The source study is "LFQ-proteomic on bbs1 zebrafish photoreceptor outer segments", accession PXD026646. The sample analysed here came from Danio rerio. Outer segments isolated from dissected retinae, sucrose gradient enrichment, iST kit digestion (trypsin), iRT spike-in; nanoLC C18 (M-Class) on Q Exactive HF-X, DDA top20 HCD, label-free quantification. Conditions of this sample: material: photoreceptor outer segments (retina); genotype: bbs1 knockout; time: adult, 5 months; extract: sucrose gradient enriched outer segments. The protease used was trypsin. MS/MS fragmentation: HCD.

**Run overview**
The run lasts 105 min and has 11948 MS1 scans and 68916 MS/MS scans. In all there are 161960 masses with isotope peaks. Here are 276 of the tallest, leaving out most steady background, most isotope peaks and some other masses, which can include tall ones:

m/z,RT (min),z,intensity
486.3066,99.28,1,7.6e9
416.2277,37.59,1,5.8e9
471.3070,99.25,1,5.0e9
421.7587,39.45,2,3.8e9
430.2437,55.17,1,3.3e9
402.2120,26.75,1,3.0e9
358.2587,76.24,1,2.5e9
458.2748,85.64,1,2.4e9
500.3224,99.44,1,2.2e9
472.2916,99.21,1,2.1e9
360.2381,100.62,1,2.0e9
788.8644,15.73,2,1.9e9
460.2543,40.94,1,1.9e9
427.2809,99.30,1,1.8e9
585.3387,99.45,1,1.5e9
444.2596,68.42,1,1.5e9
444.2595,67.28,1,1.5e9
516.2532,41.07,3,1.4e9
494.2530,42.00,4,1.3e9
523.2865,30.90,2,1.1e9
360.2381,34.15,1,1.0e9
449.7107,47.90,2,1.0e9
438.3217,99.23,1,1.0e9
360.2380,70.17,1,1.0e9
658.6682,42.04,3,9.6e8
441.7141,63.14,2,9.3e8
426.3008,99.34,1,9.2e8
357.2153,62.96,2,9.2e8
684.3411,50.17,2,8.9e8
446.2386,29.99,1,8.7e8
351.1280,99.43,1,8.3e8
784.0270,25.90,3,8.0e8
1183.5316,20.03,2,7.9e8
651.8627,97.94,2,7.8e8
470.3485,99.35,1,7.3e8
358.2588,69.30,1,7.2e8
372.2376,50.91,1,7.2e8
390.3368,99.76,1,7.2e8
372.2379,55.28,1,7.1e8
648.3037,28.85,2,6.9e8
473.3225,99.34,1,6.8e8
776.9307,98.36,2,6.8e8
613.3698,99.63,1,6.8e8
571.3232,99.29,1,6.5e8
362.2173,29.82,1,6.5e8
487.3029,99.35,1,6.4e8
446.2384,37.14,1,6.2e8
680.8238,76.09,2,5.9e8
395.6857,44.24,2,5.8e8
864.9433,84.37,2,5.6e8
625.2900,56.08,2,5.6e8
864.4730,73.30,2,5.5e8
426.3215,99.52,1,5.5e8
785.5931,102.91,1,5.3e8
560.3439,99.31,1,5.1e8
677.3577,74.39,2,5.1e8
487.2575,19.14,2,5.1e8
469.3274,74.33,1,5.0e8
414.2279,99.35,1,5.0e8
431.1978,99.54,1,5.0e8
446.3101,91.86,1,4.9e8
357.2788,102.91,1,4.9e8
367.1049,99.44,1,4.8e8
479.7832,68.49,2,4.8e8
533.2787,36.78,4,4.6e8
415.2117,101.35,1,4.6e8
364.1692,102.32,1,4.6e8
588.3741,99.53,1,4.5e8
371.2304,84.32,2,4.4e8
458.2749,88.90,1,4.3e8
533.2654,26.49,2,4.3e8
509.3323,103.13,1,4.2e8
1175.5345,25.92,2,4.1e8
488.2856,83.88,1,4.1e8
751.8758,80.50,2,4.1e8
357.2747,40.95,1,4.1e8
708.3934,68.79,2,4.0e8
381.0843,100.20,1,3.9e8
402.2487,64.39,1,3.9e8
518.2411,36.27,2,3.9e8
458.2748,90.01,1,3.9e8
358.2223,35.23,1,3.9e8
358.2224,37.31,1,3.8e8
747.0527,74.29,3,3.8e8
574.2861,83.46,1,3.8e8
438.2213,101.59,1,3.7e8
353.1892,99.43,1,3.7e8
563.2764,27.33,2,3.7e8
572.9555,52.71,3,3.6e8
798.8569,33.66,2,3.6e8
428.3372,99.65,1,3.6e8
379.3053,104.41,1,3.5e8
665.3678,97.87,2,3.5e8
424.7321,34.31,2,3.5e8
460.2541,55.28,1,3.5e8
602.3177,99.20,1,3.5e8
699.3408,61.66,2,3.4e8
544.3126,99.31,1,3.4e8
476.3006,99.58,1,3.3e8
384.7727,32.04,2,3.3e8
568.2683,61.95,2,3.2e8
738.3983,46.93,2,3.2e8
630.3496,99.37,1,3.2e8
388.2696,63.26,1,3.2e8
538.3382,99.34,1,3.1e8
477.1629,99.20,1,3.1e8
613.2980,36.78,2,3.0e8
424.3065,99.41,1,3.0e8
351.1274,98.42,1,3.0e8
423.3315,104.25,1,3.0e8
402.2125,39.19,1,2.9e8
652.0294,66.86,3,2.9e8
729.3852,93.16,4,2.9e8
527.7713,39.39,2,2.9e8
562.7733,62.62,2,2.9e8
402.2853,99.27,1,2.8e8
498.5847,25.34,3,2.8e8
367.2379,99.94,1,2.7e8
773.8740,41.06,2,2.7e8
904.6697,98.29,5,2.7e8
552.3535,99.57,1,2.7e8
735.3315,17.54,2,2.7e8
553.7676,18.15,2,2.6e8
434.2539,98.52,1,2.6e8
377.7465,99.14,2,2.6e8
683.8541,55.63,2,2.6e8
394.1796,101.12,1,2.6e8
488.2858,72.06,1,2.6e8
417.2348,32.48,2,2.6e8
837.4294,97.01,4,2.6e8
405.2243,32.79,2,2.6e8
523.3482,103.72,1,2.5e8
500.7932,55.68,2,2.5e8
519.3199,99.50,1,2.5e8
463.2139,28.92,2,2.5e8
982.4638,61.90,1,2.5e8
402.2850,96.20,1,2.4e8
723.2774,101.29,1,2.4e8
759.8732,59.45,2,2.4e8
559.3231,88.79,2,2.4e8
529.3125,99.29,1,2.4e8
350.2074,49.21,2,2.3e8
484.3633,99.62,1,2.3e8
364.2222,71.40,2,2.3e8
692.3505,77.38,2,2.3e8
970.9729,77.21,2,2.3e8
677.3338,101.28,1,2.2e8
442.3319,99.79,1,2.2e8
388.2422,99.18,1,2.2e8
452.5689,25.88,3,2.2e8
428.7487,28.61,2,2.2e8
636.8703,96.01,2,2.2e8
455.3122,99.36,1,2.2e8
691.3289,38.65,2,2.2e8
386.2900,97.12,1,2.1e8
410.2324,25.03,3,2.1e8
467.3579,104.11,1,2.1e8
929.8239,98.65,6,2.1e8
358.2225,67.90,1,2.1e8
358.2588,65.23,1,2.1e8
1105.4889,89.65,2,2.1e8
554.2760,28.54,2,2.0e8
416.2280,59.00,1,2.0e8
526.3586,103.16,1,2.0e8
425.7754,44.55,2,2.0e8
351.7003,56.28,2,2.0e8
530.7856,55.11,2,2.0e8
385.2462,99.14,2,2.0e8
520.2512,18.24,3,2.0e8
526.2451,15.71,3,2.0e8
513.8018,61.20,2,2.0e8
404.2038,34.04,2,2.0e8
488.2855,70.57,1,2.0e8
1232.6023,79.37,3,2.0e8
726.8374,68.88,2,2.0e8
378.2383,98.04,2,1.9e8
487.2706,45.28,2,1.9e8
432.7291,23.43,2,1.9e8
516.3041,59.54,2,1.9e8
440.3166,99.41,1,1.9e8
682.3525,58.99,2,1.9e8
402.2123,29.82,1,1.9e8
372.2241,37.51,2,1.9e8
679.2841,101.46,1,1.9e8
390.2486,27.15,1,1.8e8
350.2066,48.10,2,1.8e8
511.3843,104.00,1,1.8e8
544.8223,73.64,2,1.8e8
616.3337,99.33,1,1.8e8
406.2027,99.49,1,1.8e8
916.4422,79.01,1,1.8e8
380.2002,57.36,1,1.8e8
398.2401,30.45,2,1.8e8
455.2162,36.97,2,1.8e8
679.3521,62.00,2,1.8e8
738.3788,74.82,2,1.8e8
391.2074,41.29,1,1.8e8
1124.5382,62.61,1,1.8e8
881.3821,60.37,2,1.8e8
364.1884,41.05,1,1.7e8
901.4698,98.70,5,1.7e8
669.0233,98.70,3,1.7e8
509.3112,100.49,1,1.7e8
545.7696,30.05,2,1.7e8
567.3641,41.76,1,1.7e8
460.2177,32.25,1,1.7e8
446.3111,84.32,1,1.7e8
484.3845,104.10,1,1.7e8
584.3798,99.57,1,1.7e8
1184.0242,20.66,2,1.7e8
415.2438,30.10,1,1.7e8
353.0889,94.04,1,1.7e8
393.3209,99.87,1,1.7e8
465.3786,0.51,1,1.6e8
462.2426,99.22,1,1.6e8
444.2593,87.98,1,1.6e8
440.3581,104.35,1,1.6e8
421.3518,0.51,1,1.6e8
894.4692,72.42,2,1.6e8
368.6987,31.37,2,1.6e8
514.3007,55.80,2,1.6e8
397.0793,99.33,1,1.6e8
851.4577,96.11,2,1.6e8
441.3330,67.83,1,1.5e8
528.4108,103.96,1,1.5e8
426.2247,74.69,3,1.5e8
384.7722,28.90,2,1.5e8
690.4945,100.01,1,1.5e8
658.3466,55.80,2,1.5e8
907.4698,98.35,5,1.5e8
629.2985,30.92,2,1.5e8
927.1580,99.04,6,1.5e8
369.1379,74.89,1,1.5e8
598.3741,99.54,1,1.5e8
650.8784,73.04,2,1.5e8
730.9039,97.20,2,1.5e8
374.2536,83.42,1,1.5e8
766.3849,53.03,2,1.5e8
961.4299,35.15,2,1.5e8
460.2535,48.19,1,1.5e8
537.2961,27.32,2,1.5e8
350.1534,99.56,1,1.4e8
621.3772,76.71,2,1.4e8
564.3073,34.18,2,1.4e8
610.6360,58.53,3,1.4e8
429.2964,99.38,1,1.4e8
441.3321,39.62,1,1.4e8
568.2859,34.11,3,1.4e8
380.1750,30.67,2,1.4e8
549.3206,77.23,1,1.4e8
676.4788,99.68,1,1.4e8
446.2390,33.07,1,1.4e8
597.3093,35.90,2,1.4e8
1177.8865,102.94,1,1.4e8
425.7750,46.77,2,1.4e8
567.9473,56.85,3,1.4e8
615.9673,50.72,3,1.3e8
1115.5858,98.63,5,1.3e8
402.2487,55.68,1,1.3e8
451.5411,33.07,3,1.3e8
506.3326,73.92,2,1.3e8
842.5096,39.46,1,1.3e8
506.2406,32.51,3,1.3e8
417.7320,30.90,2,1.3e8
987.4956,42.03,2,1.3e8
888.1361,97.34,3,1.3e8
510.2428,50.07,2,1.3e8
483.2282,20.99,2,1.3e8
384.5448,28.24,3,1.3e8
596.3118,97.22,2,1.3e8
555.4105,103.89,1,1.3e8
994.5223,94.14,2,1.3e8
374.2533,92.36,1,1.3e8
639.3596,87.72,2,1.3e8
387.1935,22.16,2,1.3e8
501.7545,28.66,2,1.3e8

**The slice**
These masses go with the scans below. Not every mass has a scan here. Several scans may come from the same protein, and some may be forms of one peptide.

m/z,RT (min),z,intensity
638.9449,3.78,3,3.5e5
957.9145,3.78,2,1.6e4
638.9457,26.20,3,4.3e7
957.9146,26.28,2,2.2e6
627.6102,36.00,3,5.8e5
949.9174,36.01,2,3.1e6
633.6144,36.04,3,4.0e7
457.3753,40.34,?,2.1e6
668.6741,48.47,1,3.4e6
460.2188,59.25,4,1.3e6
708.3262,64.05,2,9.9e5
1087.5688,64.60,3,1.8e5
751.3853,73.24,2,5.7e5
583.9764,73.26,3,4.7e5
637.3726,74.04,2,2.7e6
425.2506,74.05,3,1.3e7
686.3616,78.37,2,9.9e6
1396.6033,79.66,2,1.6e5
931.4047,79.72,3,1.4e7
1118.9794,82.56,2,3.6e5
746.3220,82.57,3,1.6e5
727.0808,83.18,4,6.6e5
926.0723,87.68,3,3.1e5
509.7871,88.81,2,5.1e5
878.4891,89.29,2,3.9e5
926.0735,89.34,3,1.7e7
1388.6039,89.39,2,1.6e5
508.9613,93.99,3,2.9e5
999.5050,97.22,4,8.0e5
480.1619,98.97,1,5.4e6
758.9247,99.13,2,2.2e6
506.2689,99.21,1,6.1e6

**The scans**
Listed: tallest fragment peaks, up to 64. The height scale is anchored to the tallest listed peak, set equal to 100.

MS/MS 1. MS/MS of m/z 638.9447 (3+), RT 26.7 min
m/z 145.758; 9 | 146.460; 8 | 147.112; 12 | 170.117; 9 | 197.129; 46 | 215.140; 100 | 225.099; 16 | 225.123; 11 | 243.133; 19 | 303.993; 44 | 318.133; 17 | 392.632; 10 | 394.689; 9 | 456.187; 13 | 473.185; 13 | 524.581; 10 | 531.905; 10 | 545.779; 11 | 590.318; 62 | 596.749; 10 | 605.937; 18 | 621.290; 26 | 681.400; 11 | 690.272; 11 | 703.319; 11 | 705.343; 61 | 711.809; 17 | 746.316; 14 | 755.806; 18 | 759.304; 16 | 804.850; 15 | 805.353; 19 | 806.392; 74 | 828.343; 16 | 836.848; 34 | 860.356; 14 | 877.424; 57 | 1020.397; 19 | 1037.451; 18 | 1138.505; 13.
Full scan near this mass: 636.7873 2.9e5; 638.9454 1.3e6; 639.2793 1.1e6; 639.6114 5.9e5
Peak assignments: 147.11 -> y1 | 590.32 -> y5 | 705.34 -> y6 | 806.39 -> y7 | 877.42 -> y8 | 1037.45 -> y9 | 1138.51 -> y10 | 711.81 -> y12²⁺ | 836.85 -> y14²⁺ | 243.13 -> b2 | 394.69 -> y7-H2O²⁺ | 746.32 -> y13-H2O²⁺ | 804.85 -> y14-CH4SO²⁺ | 828.34 -> y14-NH3²⁺ | 225.12 -> b2-H2O | 759.30 -> b6-H2O | 860.36 -> b7-H2O | 1020.40 -> b8-H2O | 596.75 -> b10-H2O²⁺ | 215.14 -> a2 | 225.10 -> int SH | 805.35 -> y14-CH4SO²⁺ iso1
Assignment: EIYSHM(ox)TC(cam)ATDTENVK - confident

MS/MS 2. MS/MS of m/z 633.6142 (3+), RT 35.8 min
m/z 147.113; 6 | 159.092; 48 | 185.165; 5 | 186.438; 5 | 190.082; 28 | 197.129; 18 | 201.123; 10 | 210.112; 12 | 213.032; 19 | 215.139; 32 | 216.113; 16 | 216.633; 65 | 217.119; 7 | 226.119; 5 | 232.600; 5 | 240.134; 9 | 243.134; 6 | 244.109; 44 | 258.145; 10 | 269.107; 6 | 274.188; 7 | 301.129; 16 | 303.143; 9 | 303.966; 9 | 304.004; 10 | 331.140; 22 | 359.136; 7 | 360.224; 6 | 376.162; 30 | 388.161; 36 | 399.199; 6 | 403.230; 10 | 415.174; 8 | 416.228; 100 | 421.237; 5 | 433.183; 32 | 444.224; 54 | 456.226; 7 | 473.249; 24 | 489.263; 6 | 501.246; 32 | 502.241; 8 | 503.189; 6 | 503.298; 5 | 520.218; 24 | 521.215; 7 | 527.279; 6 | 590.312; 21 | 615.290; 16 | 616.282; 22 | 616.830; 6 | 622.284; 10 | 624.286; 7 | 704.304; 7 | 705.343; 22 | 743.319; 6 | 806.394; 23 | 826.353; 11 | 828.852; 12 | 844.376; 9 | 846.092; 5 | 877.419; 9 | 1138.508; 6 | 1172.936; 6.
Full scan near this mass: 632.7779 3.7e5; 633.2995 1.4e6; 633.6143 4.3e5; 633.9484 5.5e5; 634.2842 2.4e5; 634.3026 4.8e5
Compared with scan 1, this peptide measures about 15.99 Da lighter. Recurring here: that scan's b2, y1, y5, y6, y7, y8 and y10. Shifted by that mass, divided by the ion's charge: scan 1's y14²⁺ to 828.85.
Peak assignments: 147.11 -> y1 | 360.22 -> y3 | 489.26 -> y4 | 590.31 -> y5 | 705.34 -> y6 | 806.39 -> y7 | 877.42 -> y8 | 1138.51 -> y10 | 828.85 -> y14²⁺ | 243.13 -> b2 | 743.32 -> b6-H2O | 844.38 -> b7-H2O | 215.14 -> a2
Assignment: EIYSHMTC(cam)ATDTENVK - confident

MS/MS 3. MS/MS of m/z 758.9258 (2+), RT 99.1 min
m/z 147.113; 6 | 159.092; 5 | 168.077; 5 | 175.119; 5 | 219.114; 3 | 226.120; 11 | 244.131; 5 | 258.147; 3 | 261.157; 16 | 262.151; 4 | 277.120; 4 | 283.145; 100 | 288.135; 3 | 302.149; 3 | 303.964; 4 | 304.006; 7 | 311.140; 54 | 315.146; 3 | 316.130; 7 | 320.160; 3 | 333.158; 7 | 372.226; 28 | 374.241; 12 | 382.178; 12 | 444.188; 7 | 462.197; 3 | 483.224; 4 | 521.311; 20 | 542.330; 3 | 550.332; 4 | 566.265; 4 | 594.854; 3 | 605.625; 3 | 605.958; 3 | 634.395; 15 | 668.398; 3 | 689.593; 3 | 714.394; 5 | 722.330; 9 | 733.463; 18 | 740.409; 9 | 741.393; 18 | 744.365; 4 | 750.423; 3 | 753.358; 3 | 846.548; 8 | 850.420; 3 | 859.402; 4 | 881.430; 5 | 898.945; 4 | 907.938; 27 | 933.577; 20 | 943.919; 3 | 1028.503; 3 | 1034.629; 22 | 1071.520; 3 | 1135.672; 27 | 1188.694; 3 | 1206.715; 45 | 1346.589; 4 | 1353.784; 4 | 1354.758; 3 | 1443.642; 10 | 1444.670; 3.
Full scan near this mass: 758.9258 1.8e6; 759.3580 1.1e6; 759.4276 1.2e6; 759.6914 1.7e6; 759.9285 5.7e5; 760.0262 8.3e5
Peak assignments: 147.11 -> y1 | 261.16 -> y2 | 374.24 -> y3 | 521.31 -> y4 | 634.40 -> y5 | 733.46 -> y6 | 846.55 -> y7 | 933.58 -> y8 | 1034.63 -> y9 | 1135.67 -> y10 | 1206.72 -> y11 | 1353.78 -> y12 | 311.14 -> b2 | 382.18 -> b3 | 483.22 -> b4 | 244.13 -> y2-NH3 | 1188.69 -> y11-H2O | 594.85 -> y11-H2O²⁺ | 566.27 -> b5-H2O | 283.15 -> a2 | 219.11 -> int FA | 302.15 -> int FAT-H2O | 320.16 -> int FAT
Assignment: YFATTSIVLFLNK - confident
Probable co-eluting peptide: QGFEPPTFTGWFHAWDPQK [z=3] - 333.16 -> b3 | 372.23 -> y3 | 462.20 -> b4 | 744.37 -> y6 | 881.43 -> y7 | 1028.50 -> y8

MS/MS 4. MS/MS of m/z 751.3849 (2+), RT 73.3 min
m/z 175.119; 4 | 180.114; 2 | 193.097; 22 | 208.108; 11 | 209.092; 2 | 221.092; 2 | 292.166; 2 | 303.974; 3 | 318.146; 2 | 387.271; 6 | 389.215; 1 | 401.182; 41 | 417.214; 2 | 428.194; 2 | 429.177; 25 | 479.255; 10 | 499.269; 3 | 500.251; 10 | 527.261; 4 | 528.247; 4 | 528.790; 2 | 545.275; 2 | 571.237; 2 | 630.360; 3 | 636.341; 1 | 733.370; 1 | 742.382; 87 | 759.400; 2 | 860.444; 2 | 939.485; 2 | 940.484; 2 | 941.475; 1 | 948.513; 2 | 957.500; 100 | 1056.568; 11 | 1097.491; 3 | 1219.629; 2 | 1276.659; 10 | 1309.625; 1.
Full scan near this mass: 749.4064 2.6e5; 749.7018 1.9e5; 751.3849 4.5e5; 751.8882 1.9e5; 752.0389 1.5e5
Peak assignments: 175.12 -> y1 | 387.27 -> y3 | 630.36 -> y5 | 759.40 -> y6 | 860.44 -> y7 | 957.50 -> y8 | 479.26 -> y8²⁺ | 1056.57 -> y9 | 528.79 -> y9²⁺ | 1219.63 -> y10 | 1276.66 -> y11 | 545.28 -> b5 | 939.49 -> y8-H2O | 940.48 -> y8-NH3 | 208.11 -> b2-H2O | 209.09 -> b2-NH3 | 428.19 -> b4-H2O | 429.18 -> b4-NH3 | 527.26 -> b5-H2O | 528.25 -> b5-NH3 | 1097.49 -> b10-H2O | 1309.63 -> b12-H2O | 742.38 -> prec-H2O²⁺ | 193.10 -> int GY-CO | 221.09 -> int GY | 318.15 -> int PGY | 417.21 -> int PGYV | 571.24 -> int PTEQD
Assignment: QPGYVPTEQDVLR - confident

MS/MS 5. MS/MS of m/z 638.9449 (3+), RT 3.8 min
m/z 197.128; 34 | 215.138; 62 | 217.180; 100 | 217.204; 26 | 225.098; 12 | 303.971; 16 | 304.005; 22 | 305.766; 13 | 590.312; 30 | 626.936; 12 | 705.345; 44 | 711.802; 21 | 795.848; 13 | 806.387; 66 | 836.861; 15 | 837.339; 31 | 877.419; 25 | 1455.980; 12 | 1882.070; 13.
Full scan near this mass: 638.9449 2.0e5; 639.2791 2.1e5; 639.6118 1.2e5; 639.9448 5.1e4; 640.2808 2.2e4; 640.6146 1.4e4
Same precursor as scan 1, but 23 min earlier. The peaks in common include scan 1's y5, y6, y7, y8, y12²⁺ and y14²⁺.
Peak assignments: 590.31 -> y5 | 705.35 -> y6 | 806.39 -> y7 | 877.42 -> y8 | 711.80 -> y12²⁺ | 836.86 -> y14²⁺ | 215.14 -> a2 | 225.10 -> int SH
Assignment: EIYSHM(ox)TC(cam)ATDTENVK - probable

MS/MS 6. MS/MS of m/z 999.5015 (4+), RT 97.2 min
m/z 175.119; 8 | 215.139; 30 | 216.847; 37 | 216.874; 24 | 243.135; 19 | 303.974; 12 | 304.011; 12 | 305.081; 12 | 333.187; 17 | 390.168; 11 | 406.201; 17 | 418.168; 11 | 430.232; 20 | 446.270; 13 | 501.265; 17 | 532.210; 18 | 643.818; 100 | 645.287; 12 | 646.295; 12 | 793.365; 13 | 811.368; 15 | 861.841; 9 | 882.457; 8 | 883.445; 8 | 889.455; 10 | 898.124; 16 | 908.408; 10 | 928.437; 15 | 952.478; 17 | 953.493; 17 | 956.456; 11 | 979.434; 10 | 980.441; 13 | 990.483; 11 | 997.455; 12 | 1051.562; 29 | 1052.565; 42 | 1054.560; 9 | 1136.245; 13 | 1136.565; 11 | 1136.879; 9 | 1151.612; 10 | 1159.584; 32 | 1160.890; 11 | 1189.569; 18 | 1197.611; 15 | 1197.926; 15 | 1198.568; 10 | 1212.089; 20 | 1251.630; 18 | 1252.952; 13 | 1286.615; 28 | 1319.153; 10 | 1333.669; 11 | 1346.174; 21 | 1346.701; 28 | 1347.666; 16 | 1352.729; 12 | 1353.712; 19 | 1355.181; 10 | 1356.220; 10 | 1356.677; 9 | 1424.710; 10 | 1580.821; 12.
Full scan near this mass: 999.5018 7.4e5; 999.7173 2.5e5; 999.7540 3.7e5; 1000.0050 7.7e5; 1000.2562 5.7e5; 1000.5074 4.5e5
Peak assignments: 430.23 -> y4 | 501.27 -> y5 | 793.37 -> y7 | 908.41 -> y8 | 979.43 -> y9 | 1189.57 -> y11 | 1286.62 -> y12 | 643.82 -> y12²⁺ | 1212.09 -> y22²⁺ | 1319.15 -> y24²⁺ | 1159.58 -> y32³⁺ | 1251.63 -> y34³⁺ | 243.14 -> b2 | 406.20 -> b3 | 1355.18 -> b24²⁺ | 956.46 -> y18-NH3²⁺ | 1346.17 -> b24-H2O²⁺ | 1346.70 -> b24-NH3²⁺ | 215.14 -> a2
Assignment: ELYIAALRPDTDTLPFLHHGPSYTPPIADYEAPEGK - probable

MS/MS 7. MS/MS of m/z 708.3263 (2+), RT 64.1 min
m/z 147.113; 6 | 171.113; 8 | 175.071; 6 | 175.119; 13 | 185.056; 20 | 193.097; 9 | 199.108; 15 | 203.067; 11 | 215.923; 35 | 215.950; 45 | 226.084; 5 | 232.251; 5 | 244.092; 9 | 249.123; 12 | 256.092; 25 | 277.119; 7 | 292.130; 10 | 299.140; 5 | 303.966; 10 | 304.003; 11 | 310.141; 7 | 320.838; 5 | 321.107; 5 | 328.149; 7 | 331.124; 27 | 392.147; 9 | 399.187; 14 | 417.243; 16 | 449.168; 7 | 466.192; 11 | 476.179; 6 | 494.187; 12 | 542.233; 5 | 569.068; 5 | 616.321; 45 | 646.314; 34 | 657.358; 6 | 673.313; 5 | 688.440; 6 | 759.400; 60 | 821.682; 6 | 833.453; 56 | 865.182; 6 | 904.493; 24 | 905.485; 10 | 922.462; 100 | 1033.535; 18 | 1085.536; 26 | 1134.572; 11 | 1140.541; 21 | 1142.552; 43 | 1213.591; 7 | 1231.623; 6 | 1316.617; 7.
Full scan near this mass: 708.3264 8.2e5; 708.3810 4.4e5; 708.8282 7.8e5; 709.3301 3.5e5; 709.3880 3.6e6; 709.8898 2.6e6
Peak assignments: 175.12 -> y1 | 417.24 -> y3 | 646.31 -> y5 | 759.40 -> y6 | 922.46 -> y7 | 1085.54 -> y8 | 1142.55 -> y9 | 1213.59 -> y10 | 203.07 -> b2 | 331.12 -> b4 | 494.19 -> b5 | 185.06 -> b2-H2O | 256.09 -> b3-H2O | 476.18 -> b5-H2O | 175.07 -> a2 | 466.19 -> a5 | 292.13 -> int AGY
Assignment: DSAGYYLNDLER - confident

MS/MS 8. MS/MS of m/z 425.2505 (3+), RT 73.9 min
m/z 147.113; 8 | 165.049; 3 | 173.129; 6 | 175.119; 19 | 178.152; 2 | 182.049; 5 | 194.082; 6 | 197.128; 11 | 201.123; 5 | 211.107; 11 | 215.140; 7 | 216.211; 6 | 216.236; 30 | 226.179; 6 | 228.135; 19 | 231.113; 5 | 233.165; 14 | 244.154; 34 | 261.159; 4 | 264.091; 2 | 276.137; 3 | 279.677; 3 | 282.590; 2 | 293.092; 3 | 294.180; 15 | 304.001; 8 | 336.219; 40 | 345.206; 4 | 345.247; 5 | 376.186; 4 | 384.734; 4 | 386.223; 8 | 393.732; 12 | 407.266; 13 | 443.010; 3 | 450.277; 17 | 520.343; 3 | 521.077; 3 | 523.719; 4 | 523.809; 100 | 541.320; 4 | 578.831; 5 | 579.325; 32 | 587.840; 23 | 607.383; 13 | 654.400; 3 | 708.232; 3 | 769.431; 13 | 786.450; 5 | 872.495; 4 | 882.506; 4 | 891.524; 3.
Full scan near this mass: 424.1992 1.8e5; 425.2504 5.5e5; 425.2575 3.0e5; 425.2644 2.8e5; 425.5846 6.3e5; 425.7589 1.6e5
Peak assignments: 175.12 -> y1 | 279.68 -> y4²⁺ | 336.22 -> y5²⁺ | 786.45 -> y6 | 393.73 -> y6²⁺ | 450.28 -> y7²⁺ | 523.81 -> y8²⁺ | 587.84 -> y9²⁺ | 228.14 -> b2 | 541.32 -> y4-NH3 | 654.40 -> y5-NH3 | 769.43 -> y6-NH3 | 882.51 -> y7-NH3 | 578.83 -> y9-H2O²⁺ | 579.33 -> y9-NH3²⁺ | 211.11 -> b2-NH3 | 233.17 -> int FL-CO | 261.16 -> int FL | 276.14 -> int QF | 376.19 -> int FLD
Assignment: VQFLDLNLRR - confident

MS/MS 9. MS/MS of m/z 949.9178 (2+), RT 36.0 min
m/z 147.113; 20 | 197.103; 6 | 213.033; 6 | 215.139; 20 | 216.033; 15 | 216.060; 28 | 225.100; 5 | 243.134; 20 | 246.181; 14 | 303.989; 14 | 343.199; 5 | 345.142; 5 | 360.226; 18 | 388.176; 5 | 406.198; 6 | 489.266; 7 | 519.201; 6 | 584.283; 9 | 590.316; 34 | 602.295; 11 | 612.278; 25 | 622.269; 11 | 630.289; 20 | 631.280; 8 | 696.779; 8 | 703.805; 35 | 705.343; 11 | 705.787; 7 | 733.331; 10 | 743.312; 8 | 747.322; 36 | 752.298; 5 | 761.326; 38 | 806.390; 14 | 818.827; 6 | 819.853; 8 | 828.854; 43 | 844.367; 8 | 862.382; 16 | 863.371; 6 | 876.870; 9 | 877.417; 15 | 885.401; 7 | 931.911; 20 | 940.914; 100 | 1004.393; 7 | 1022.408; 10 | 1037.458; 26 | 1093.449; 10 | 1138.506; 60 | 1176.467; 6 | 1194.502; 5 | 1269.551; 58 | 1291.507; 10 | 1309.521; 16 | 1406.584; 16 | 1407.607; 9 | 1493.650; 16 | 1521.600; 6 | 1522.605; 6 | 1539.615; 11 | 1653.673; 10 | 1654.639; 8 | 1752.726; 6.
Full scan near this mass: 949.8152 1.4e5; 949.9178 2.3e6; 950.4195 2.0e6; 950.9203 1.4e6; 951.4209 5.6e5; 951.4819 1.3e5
Same neutral mass as scan 2, in a different charge state and at about the same time. Recurring here: that scan's y3, y4, y5, y6, y7, y8, y10 and y14²⁺.
Peak assignments: 147.11 -> y1 | 246.18 -> y2 | 360.23 -> y3 | 489.27 -> y4 | 590.32 -> y5 | 705.34 -> y6 | 806.39 -> y7 | 877.42 -> y8 | 1037.46 -> y9 | 1138.51 -> y10 | 1269.55 -> y11 | 703.81 -> y12²⁺ | 1493.65 -> y13 | 747.32 -> y13²⁺ | 828.85 -> y14²⁺ | 885.40 -> y15²⁺ | 243.13 -> b2 | 406.20 -> b3 | 630.29 -> b5 | 761.33 -> b6 | 862.38 -> b7 | 1022.41 -> b8 | 1093.45 -> b9 | 1194.50 -> b10 | 1309.52 -> b11 | 705.79 -> b12²⁺ | 1539.62 -> b13 | 1653.67 -> b14 | 1752.73 -> b15 | 876.87 -> b15²⁺ | 343.20 -> y3-NH3 | 819.85 -> y14-H2O²⁺ | 612.28 -> b5-H2O | 743.31 -> b6-H2O | 844.37 -> b7-H2O | 1004.39 -> b8-H2O | 1176.47 -> b10-H2O | 1291.51 -> b11-H2O | 696.78 -> b12-H2O²⁺ | 1521.60 -> b13-H2O | 818.83 -> b14-NH3²⁺ | 215.14 -> a2 | 602.30 -> a5 | 733.33 -> a6 | 940.91 -> prec-H2O²⁺ | 197.10 -> int SH-CO | 225.10 -> int SH | 345.14 -> int TEN | 519.20 -> int YSHM | 1522.61 -> b13-H2O iso1
Assignment: EIYSHMTC(cam)ATDTENVK - confident

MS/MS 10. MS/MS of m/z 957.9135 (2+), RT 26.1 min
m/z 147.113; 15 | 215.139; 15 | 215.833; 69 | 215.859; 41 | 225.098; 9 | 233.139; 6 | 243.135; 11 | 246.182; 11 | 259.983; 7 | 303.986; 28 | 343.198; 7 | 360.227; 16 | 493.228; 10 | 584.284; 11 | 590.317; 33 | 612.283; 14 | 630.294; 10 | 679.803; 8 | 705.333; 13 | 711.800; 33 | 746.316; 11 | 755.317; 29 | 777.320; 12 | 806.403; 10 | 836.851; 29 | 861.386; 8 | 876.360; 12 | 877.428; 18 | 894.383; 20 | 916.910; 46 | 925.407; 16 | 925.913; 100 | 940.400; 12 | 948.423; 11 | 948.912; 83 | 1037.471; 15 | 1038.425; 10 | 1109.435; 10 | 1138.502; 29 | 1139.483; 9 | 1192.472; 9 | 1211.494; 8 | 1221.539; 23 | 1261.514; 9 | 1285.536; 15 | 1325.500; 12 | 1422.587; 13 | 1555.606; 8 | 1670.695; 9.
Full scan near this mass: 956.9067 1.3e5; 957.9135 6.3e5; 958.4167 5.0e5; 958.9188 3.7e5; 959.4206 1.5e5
Same neutral mass as scan 1, in a different charge state. Shared peaks include that scan's y5, y6, y7, y8, y9, y10, y12²⁺ and y14²⁺.
Peak assignments: 147.11 -> y1 | 246.18 -> y2 | 360.23 -> y3 | 590.32 -> y5 | 705.33 -> y6 | 806.40 -> y7 | 877.43 -> y8 | 1037.47 -> y9 | 1138.50 -> y10 | 1285.54 -> y11 | 1422.59 -> y12 | 711.80 -> y12²⁺ | 755.32 -> y13²⁺ | 836.85 -> y14²⁺ | 243.14 -> b2 | 493.23 -> b4 | 630.29 -> b5 | 777.32 -> b6 | 1109.44 -> b9 | 1325.50 -> b11 | 1555.61 -> b13 | 343.20 -> y3-NH3 | 1221.54 -> y11-CH4SO | 679.80 -> y12-CH4SO²⁺ | 746.32 -> y13-H2O²⁺ | 612.28 -> b5-H2O | 1192.47 -> b10-H2O | 1261.51 -> b11-CH4SO | 876.36 -> b15-NH3²⁺ | 215.14 -> a2 | 925.91 -> prec-CH4SO²⁺ | 948.91 -> prec-H2O²⁺ | 225.10 -> int SH
Assignment: EIYSHM(ox)TC(cam)ATDTENVK - confident

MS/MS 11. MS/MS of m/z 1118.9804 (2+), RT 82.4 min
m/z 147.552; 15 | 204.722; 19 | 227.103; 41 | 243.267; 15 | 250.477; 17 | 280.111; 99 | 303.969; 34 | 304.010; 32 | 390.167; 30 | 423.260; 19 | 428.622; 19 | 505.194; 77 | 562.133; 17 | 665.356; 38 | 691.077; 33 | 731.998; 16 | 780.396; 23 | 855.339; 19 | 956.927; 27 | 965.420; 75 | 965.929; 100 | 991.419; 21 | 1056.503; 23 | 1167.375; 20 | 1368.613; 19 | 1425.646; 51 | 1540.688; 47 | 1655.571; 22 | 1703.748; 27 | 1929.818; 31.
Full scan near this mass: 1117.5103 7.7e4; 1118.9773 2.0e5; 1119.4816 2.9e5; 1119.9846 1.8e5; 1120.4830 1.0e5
Peak assignments: 423.26 -> y3 | 665.36 -> y6 | 780.40 -> y7 | 1056.50 -> y9 | 1425.65 -> y13 | 1540.69 -> y14 | 1703.75 -> y15 | 1929.82 -> y17 | 965.42 -> y17²⁺ | 956.93 -> y17-NH3²⁺ | 280.11 -> a2 | 227.10 -> int PE | 390.17 -> int PEY | 505.19 -> int PEYD | 965.93 -> y17²⁺ iso1
Assignment: C(cam)FPEYDGPNTFEDAGNYIK - probable

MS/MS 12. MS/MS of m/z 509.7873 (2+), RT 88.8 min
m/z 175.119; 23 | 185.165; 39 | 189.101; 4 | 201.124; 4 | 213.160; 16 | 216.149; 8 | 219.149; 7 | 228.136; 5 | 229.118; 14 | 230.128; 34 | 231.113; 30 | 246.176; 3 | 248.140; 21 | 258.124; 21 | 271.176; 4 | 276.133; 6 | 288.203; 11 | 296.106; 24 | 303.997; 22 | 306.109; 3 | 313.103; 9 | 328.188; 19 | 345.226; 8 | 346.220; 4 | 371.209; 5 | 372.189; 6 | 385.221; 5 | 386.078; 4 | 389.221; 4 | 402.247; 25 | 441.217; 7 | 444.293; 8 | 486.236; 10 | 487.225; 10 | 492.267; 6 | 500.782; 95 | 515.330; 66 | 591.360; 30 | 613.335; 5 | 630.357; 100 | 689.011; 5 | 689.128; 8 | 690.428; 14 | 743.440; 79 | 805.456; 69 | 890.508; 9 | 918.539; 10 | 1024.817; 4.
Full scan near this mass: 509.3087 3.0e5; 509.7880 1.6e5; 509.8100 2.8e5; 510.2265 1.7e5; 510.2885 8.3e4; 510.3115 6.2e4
Peak assignments: 175.12 -> y1 | 288.20 -> y2 | 402.25 -> y3 | 515.33 -> y4 | 630.36 -> y5 | 743.44 -> y6 | 890.51 -> y7 | 276.13 -> b2 | 389.22 -> b3 | 271.18 -> y2-NH3 | 385.22 -> y3-NH3 | 613.34 -> y5-NH3 | 258.12 -> b2-H2O | 371.21 -> b3-H2O | 372.19 -> b3-NH3 | 486.24 -> b4-H2O | 487.23 -> b4-NH3 | 248.14 -> a2 | 500.78 -> prec-H2O²⁺ | 201.12 -> int LD-CO | 228.14 -> int LN | 229.12 -> int LD
Assignment: QFLDLNLR - confident

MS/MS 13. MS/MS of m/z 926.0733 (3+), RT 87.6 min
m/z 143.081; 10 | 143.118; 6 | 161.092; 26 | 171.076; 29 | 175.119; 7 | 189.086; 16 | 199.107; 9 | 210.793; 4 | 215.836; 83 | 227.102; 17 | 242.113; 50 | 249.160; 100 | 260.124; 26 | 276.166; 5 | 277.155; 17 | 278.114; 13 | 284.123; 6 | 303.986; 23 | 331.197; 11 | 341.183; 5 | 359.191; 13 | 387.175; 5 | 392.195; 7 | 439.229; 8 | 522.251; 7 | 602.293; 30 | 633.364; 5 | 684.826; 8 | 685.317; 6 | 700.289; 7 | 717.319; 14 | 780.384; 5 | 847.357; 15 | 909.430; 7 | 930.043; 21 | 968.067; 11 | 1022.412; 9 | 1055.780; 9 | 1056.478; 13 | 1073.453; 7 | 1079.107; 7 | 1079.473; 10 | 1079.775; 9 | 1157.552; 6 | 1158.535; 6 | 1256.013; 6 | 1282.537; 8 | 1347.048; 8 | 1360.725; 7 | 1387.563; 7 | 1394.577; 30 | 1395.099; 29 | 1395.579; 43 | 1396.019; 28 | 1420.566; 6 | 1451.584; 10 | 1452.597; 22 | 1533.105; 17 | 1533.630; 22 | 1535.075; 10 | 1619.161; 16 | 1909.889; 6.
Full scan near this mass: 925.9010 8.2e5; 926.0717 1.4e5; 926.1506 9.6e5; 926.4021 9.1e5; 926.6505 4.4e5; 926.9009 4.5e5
Peak assignments: 780.38 -> y7 | 909.43 -> y8 | 1157.55 -> y10 | 684.83 -> y12²⁺ | 700.29 -> b6 | 847.36 -> b7 | 1073.45 -> b9 | 522.25 -> b5-H2O
Assignment: AHLSMC(cam)FPEYDGPNTFEDAGNYIK - probable

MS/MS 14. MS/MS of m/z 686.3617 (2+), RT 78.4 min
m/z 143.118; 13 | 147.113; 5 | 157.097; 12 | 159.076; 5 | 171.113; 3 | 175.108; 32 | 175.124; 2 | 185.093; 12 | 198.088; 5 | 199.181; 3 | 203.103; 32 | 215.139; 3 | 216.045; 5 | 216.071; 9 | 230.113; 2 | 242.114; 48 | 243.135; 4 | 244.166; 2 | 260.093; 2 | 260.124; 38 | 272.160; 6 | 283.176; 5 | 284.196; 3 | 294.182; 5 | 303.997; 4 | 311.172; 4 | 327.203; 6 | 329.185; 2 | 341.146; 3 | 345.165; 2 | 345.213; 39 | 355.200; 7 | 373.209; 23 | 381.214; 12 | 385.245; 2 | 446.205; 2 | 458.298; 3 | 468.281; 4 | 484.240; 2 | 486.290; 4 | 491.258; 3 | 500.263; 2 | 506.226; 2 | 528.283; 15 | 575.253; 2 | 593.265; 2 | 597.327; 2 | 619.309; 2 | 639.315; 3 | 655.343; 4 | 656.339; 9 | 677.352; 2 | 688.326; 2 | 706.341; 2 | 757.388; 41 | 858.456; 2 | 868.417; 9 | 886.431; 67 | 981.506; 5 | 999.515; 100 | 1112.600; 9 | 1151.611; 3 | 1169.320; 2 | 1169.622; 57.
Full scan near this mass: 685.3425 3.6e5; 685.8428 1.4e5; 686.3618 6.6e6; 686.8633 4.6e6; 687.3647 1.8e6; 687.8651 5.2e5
Peak assignments: 147.11 -> y1 | 294.18 -> y2 | 381.21 -> y3 | 528.28 -> y4 | 656.34 -> y5 | 757.39 -> y6 | 886.43 -> y7 | 999.52 -> y8 | 500.26 -> y8²⁺ | 1112.60 -> y9 | 1169.62 -> y10 | 203.10 -> b2 | 260.12 -> b3 | 373.21 -> b4 | 486.29 -> b5 | 639.32 -> y5-NH3 | 868.42 -> y7-H2O | 981.51 -> y8-H2O | 491.26 -> y8-H2O²⁺ | 1151.61 -> y10-H2O | 185.09 -> b2-H2O | 242.11 -> b3-H2O | 355.20 -> b4-H2O | 468.28 -> b5-H2O | 597.33 -> b6-H2O | 175.11 -> a2 | 345.21 -> a4 | 458.30 -> a5 | 677.35 -> prec-H2O²⁺ | 143.12 -> int GI-CO | 159.08 -> int TG | 171.11 -> int GI | 215.14 -> int IE-CO | 230.11 -> int TQ | 243.14 -> int IE | 272.16 -> int TGI | 284.20 -> int GII | 385.25 -> int TGII | 506.23 -> int ETQF
Assignment: TTGIIETQFSFK - confident

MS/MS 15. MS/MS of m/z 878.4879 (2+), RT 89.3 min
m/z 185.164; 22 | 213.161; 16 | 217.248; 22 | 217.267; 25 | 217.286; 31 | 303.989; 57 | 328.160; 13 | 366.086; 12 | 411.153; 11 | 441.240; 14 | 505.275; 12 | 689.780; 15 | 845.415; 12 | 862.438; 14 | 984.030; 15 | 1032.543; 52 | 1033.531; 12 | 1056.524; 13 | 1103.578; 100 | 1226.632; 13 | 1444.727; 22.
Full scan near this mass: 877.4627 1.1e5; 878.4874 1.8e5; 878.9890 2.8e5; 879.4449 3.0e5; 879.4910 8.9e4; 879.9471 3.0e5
Peak assignments: 505.28 -> y4 | 862.44 -> y7 | 1032.54 -> y9 | 1103.58 -> y10 | 213.16 -> b2 | 845.42 -> y7-NH3 | 185.16 -> a2 | 328.16 -> int VNN
Assignment: LVVNNIAGIEEVNMIK - probable

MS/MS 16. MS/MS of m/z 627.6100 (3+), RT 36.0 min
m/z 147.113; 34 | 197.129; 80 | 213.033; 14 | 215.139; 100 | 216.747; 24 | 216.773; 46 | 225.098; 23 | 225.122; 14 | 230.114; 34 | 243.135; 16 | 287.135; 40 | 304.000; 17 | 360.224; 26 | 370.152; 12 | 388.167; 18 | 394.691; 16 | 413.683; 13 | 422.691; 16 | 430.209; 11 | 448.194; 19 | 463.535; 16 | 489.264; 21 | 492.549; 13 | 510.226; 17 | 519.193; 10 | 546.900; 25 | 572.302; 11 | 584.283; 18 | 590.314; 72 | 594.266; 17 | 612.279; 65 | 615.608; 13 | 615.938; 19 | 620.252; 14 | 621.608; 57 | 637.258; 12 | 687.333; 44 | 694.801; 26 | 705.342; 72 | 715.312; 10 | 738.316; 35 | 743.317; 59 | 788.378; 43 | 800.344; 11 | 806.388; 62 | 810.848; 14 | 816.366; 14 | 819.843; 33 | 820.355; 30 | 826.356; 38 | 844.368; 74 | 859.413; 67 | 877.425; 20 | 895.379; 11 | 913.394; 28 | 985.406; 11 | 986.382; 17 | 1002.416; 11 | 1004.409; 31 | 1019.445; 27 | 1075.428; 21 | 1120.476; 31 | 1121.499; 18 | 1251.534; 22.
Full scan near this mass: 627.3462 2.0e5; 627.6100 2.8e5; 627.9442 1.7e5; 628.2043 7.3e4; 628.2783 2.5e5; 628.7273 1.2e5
Peak assignments: none made
Assignment: unknown

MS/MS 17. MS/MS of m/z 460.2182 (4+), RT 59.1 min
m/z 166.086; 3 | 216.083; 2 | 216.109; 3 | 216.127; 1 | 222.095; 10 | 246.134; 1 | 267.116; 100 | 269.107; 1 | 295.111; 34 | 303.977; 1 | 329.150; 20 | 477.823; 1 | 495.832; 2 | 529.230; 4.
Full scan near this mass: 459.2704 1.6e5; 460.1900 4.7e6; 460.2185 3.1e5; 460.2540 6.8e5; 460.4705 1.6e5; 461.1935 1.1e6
Peak assignments: 529.23 -> y4 | 269.11 -> b2
Assignment: MHESLHLFNSICNHR - possible

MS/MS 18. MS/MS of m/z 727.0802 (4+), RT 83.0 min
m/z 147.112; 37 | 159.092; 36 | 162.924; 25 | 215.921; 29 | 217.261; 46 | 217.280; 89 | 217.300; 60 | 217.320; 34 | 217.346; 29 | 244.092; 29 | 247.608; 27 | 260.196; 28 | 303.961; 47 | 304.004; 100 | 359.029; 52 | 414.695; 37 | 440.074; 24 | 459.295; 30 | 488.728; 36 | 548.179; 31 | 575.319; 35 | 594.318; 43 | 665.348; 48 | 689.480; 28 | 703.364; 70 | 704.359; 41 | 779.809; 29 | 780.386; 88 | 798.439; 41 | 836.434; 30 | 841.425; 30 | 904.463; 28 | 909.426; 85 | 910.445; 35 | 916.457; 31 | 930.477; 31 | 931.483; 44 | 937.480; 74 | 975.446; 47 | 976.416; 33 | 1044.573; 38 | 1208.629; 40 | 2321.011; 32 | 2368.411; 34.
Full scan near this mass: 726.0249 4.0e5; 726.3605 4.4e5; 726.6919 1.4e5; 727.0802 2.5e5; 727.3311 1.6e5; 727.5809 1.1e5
Peak assignments: 147.11 -> y1 | 260.20 -> y2 | 594.32 -> y5 | 780.39 -> y7 | 909.43 -> y8 | 414.70 -> b7²⁺ | 975.45 -> b8
Assignment: KAHLSMC(cam)FPEYDGPNTFEDAGNYIK with an M+1 precursor - probable

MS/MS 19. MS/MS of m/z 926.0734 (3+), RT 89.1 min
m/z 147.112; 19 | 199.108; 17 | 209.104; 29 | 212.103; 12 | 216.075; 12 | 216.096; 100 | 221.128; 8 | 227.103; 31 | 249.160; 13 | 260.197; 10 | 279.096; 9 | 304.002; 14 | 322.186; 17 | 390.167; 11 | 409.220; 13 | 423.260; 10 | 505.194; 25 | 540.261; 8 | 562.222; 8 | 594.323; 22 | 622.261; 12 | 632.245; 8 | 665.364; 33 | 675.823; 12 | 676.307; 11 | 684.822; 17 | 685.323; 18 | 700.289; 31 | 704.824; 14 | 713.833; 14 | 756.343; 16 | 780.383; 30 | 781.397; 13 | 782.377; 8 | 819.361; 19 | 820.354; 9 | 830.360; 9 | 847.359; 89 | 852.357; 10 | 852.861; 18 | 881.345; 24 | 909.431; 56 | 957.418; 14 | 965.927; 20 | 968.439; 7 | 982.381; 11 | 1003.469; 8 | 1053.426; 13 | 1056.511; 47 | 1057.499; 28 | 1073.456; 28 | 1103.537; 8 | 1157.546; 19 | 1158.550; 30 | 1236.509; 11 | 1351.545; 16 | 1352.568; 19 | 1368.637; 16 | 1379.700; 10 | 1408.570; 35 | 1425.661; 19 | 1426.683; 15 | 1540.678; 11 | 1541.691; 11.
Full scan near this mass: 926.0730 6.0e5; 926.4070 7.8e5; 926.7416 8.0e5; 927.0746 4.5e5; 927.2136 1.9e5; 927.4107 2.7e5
The same precursor as scan 13, but 2 min later. Shared peaks include scan 13's b6, b7, b9, y7, y8, y10 and y12²⁺.
Peak assignments: 147.11 -> y1 | 260.20 -> y2 | 423.26 -> y3 | 594.32 -> y5 | 665.36 -> y6 | 780.38 -> y7 | 909.43 -> y8 | 1056.51 -> y9 | 1157.55 -> y10 | 1368.64 -> y12 | 684.82 -> y12²⁺ | 1425.66 -> y13 | 1540.68 -> y14 | 209.10 -> b2 | 322.19 -> b3 | 409.22 -> b4 | 540.26 -> b5 | 700.29 -> b6 | 847.36 -> b7 | 1073.46 -> b9 | 1236.51 -> b10 | 1351.55 -> b11 | 1408.57 -> b12 | 675.82 -> y12-H2O²⁺ | 676.31 -> y12-NH3²⁺ | 704.82 -> y13-NH3²⁺ | 852.36 -> b15-NH3²⁺ | 819.36 -> a7 | 199.11 -> int PE-CO | 212.10 -> int PN | 216.10 -> int NT | 227.10 -> int PE | 279.10 -> int YD | 390.17 -> int PEY | 505.19 -> int PEYD | 685.32 -> y12²⁺ iso1 | 852.86 -> b15-NH3²⁺ iso1 | 1541.69 -> y14 iso1
Assignment: AHLSMC(cam)FPEYDGPNTFEDAGNYIK - confident

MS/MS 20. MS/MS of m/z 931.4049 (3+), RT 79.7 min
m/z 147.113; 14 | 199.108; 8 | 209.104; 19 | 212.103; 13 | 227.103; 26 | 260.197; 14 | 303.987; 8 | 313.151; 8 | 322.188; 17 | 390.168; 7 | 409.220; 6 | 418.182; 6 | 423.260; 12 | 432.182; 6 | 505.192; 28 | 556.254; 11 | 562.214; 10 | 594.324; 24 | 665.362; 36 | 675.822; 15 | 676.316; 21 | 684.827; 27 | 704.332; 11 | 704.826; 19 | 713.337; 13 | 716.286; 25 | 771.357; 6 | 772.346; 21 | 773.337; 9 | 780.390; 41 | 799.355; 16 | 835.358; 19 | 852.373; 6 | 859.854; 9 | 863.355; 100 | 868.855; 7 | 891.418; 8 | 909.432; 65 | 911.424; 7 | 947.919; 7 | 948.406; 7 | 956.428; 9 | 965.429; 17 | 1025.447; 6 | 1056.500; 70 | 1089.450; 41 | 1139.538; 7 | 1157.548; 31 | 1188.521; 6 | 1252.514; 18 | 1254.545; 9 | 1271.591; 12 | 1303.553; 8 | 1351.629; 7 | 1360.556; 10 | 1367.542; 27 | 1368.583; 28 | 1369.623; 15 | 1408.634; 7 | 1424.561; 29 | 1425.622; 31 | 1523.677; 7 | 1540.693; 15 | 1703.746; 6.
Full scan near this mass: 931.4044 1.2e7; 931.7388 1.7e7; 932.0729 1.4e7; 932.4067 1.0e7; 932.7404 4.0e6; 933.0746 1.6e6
Against scan 19, this peptide measures about 15.99 Da heavier. The peaks in common include that scan's y5, y6, y7, y8, y9, y10, y12²⁺ and y14. Shifted by that mass: scan 19's b5 to 556.25, b6 to 716.29, b7 to 863.36, b9 to 1089.45, b10 to 1252.51.
Peak assignments: 147.11 -> y1 | 260.20 -> y2 | 423.26 -> y3 | 594.32 -> y5 | 665.36 -> y6 | 780.39 -> y7 | 909.43 -> y8 | 1056.50 -> y9 | 1157.55 -> y10 | 1271.59 -> y11 | 684.83 -> y12²⁺ | 713.34 -> y13²⁺ | 1540.69 -> y14 | 1703.75 -> y15 | 852.37 -> y15²⁺ | 965.43 -> y17²⁺ | 209.10 -> b2 | 322.19 -> b3 | 409.22 -> b4 | 556.25 -> b5 | 716.29 -> b6 | 863.36 -> b7 | 432.18 -> b7²⁺ | 1089.45 -> b9 | 1252.51 -> b10 | 1367.54 -> b11 | 1424.56 -> b12 | 868.86 -> b15²⁺ | 891.42 -> y8-H2O | 1139.54 -> y10-H2O | 1351.63 -> y12-NH3 | 675.82 -> y12-H2O²⁺ | 676.32 -> y12-NH3²⁺ | 1408.63 -> y13-NH3 | 704.33 -> y13-H2O²⁺ | 704.83 -> y13-NH3²⁺ | 1523.68 -> y14-NH3 | 956.43 -> y17-H2O²⁺ | 799.36 -> b7-CH4SO | 1025.45 -> b9-CH4SO | 1188.52 -> b10-CH4SO | 1360.56 -> b12-CH4SO | 859.85 -> b15-H2O²⁺ | 835.36 -> a7 | 199.11 -> int PE-CO | 212.10 -> int PN | 227.10 -> int PE | 313.15 -> int PNT | 390.17 -> int PEY | 505.19 -> int PEYD | 562.21 -> int PEYDG
Assignment: AHLSM(ox)C(cam)FPEYDGPNTFEDAGNYIK - confident

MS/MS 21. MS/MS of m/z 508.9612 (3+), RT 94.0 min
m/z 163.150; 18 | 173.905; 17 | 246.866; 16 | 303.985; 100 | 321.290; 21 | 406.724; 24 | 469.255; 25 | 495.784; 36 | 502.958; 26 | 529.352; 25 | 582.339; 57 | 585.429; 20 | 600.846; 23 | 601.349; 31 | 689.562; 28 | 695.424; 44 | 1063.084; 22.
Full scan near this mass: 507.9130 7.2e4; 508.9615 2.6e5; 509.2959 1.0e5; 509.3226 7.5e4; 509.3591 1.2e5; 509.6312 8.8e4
Peak assignments: 469.26 -> y3 | 582.34 -> y4 | 695.42 -> y5 | 495.78 -> y8²⁺ | 600.85 -> y10²⁺ | 406.72 -> b8-H2O²⁺ | 502.96 -> prec-H2O³⁺ | 601.35 -> y10²⁺ iso1
Assignment: QPVPLTGHLLFFR - probable

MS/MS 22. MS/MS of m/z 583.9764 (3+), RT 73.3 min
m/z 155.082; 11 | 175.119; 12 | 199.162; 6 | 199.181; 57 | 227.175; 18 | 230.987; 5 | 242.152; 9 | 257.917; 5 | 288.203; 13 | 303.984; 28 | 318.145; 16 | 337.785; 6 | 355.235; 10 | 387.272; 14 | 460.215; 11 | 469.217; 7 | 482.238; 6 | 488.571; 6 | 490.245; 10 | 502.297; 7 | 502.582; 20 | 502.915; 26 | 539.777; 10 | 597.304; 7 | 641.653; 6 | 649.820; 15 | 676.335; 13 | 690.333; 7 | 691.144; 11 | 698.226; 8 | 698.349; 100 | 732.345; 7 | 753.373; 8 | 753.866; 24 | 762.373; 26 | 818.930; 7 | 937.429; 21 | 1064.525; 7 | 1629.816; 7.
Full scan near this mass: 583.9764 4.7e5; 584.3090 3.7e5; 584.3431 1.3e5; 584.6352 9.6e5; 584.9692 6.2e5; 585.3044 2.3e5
Peak assignments: 175.12 -> y1 | 288.20 -> y2 | 387.27 -> y3 | 502.30 -> y4 | 490.25 -> y8²⁺ | 539.78 -> y9²⁺ | 649.82 -> y11²⁺ | 698.35 -> y12²⁺ | 762.37 -> y13²⁺ | 818.93 -> y14²⁺ | 227.18 -> b2 | 355.24 -> b3 | 753.37 -> y13-H2O²⁺ | 753.87 -> y13-NH3²⁺ | 199.18 -> a2 | 155.08 -> int PG | 242.15 -> int IQ | 318.15 -> int PGY
Assignment: LIQPGYVPTEQDVLR, carrying a sodium ion in place of a proton (+21.982 Da) at an undetermined site - probable

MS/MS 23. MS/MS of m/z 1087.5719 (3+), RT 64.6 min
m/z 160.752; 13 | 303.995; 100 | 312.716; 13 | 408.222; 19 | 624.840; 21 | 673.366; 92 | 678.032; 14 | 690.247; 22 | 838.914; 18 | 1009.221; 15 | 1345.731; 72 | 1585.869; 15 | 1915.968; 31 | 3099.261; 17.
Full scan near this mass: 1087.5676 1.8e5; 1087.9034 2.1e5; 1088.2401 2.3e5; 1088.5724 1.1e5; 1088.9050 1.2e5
Peak assignments: none made
Assignment: unknown

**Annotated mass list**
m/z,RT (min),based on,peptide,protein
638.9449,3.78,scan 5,EIYSHM(ox)TC(cam)ATDTENVK,gnat1
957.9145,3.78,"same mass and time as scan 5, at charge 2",EIYSHM(ox)TC(cam)ATDTENVK,gnat1
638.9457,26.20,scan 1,EIYSHM(ox)TC(cam)ATDTENVK,gnat1
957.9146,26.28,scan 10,EIYSHM(ox)TC(cam)ATDTENVK,gnat1
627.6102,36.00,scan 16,unassigned,-
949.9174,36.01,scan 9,EIYSHMTC(cam)ATDTENVK,gnat1
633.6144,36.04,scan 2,EIYSHMTC(cam)ATDTENVK,gnat1
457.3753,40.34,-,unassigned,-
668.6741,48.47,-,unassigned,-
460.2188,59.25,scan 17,MHESLHLFNSICNHR (only a guess),"gnat1, if the peptide is right"
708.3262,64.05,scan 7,DSAGYYLNDLER,gnat1
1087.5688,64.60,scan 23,unassigned,-
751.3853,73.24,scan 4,QPGYVPTEQDVLR,gnat1
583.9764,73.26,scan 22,LIQPGYVPTEQDVLR + a sodium ion in place of a proton (+21.982 Da) (site open),gnat1
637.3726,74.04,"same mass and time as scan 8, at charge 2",VQFLDLNLRR,gnat1
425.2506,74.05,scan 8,VQFLDLNLRR,gnat1
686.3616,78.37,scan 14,TTGIIETQFSFK,gnat1
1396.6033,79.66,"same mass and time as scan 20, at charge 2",AHLSM(ox)C(cam)FPEYDGPNTFEDAGNYIK,gnat1
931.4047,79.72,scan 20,AHLSM(ox)C(cam)FPEYDGPNTFEDAGNYIK,gnat1
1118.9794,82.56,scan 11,C(cam)FPEYDGPNTFEDAGNYIK,gnat1
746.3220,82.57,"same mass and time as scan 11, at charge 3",C(cam)FPEYDGPNTFEDAGNYIK,gnat1
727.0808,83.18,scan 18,KAHLSMC(cam)FPEYDGPNTFEDAGNYIK with an M+1 precursor,gnat1
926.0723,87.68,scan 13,AHLSMC(cam)FPEYDGPNTFEDAGNYIK,gnat1
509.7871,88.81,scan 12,QFLDLNLR,gnat1
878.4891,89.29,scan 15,LVVNNIAGIEEVNMIK,btf3l4
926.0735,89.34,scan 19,AHLSMC(cam)FPEYDGPNTFEDAGNYIK,gnat1
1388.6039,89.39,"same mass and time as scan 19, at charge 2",AHLSMC(cam)FPEYDGPNTFEDAGNYIK,gnat1
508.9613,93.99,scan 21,QPVPLTGHLLFFR,phgdh
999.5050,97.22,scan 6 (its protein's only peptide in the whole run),ELYIAALRPDTDTLPFLHHGPSYTPPIADYEAPEGK,mrpl40 (rests on one peptide)
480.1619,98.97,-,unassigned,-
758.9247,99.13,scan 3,YFATTSIVLFLNK,gnat1
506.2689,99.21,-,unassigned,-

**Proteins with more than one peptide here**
- Scans 1, 2, 3, 4, 5, 7, 8, 9, 10, 11, 12, 13, 14, 18, 19, 20 and 22: 11 peptides of Guanine nucleotide-binding protein (G protein), alpha transducing activity polypeptide 1 (gnat1, Q90WX6). These scans cover residues 146-172, 177-188, 254-266, 276-310 and 314-329 of its 350 residues. Scan 17 may belong here too.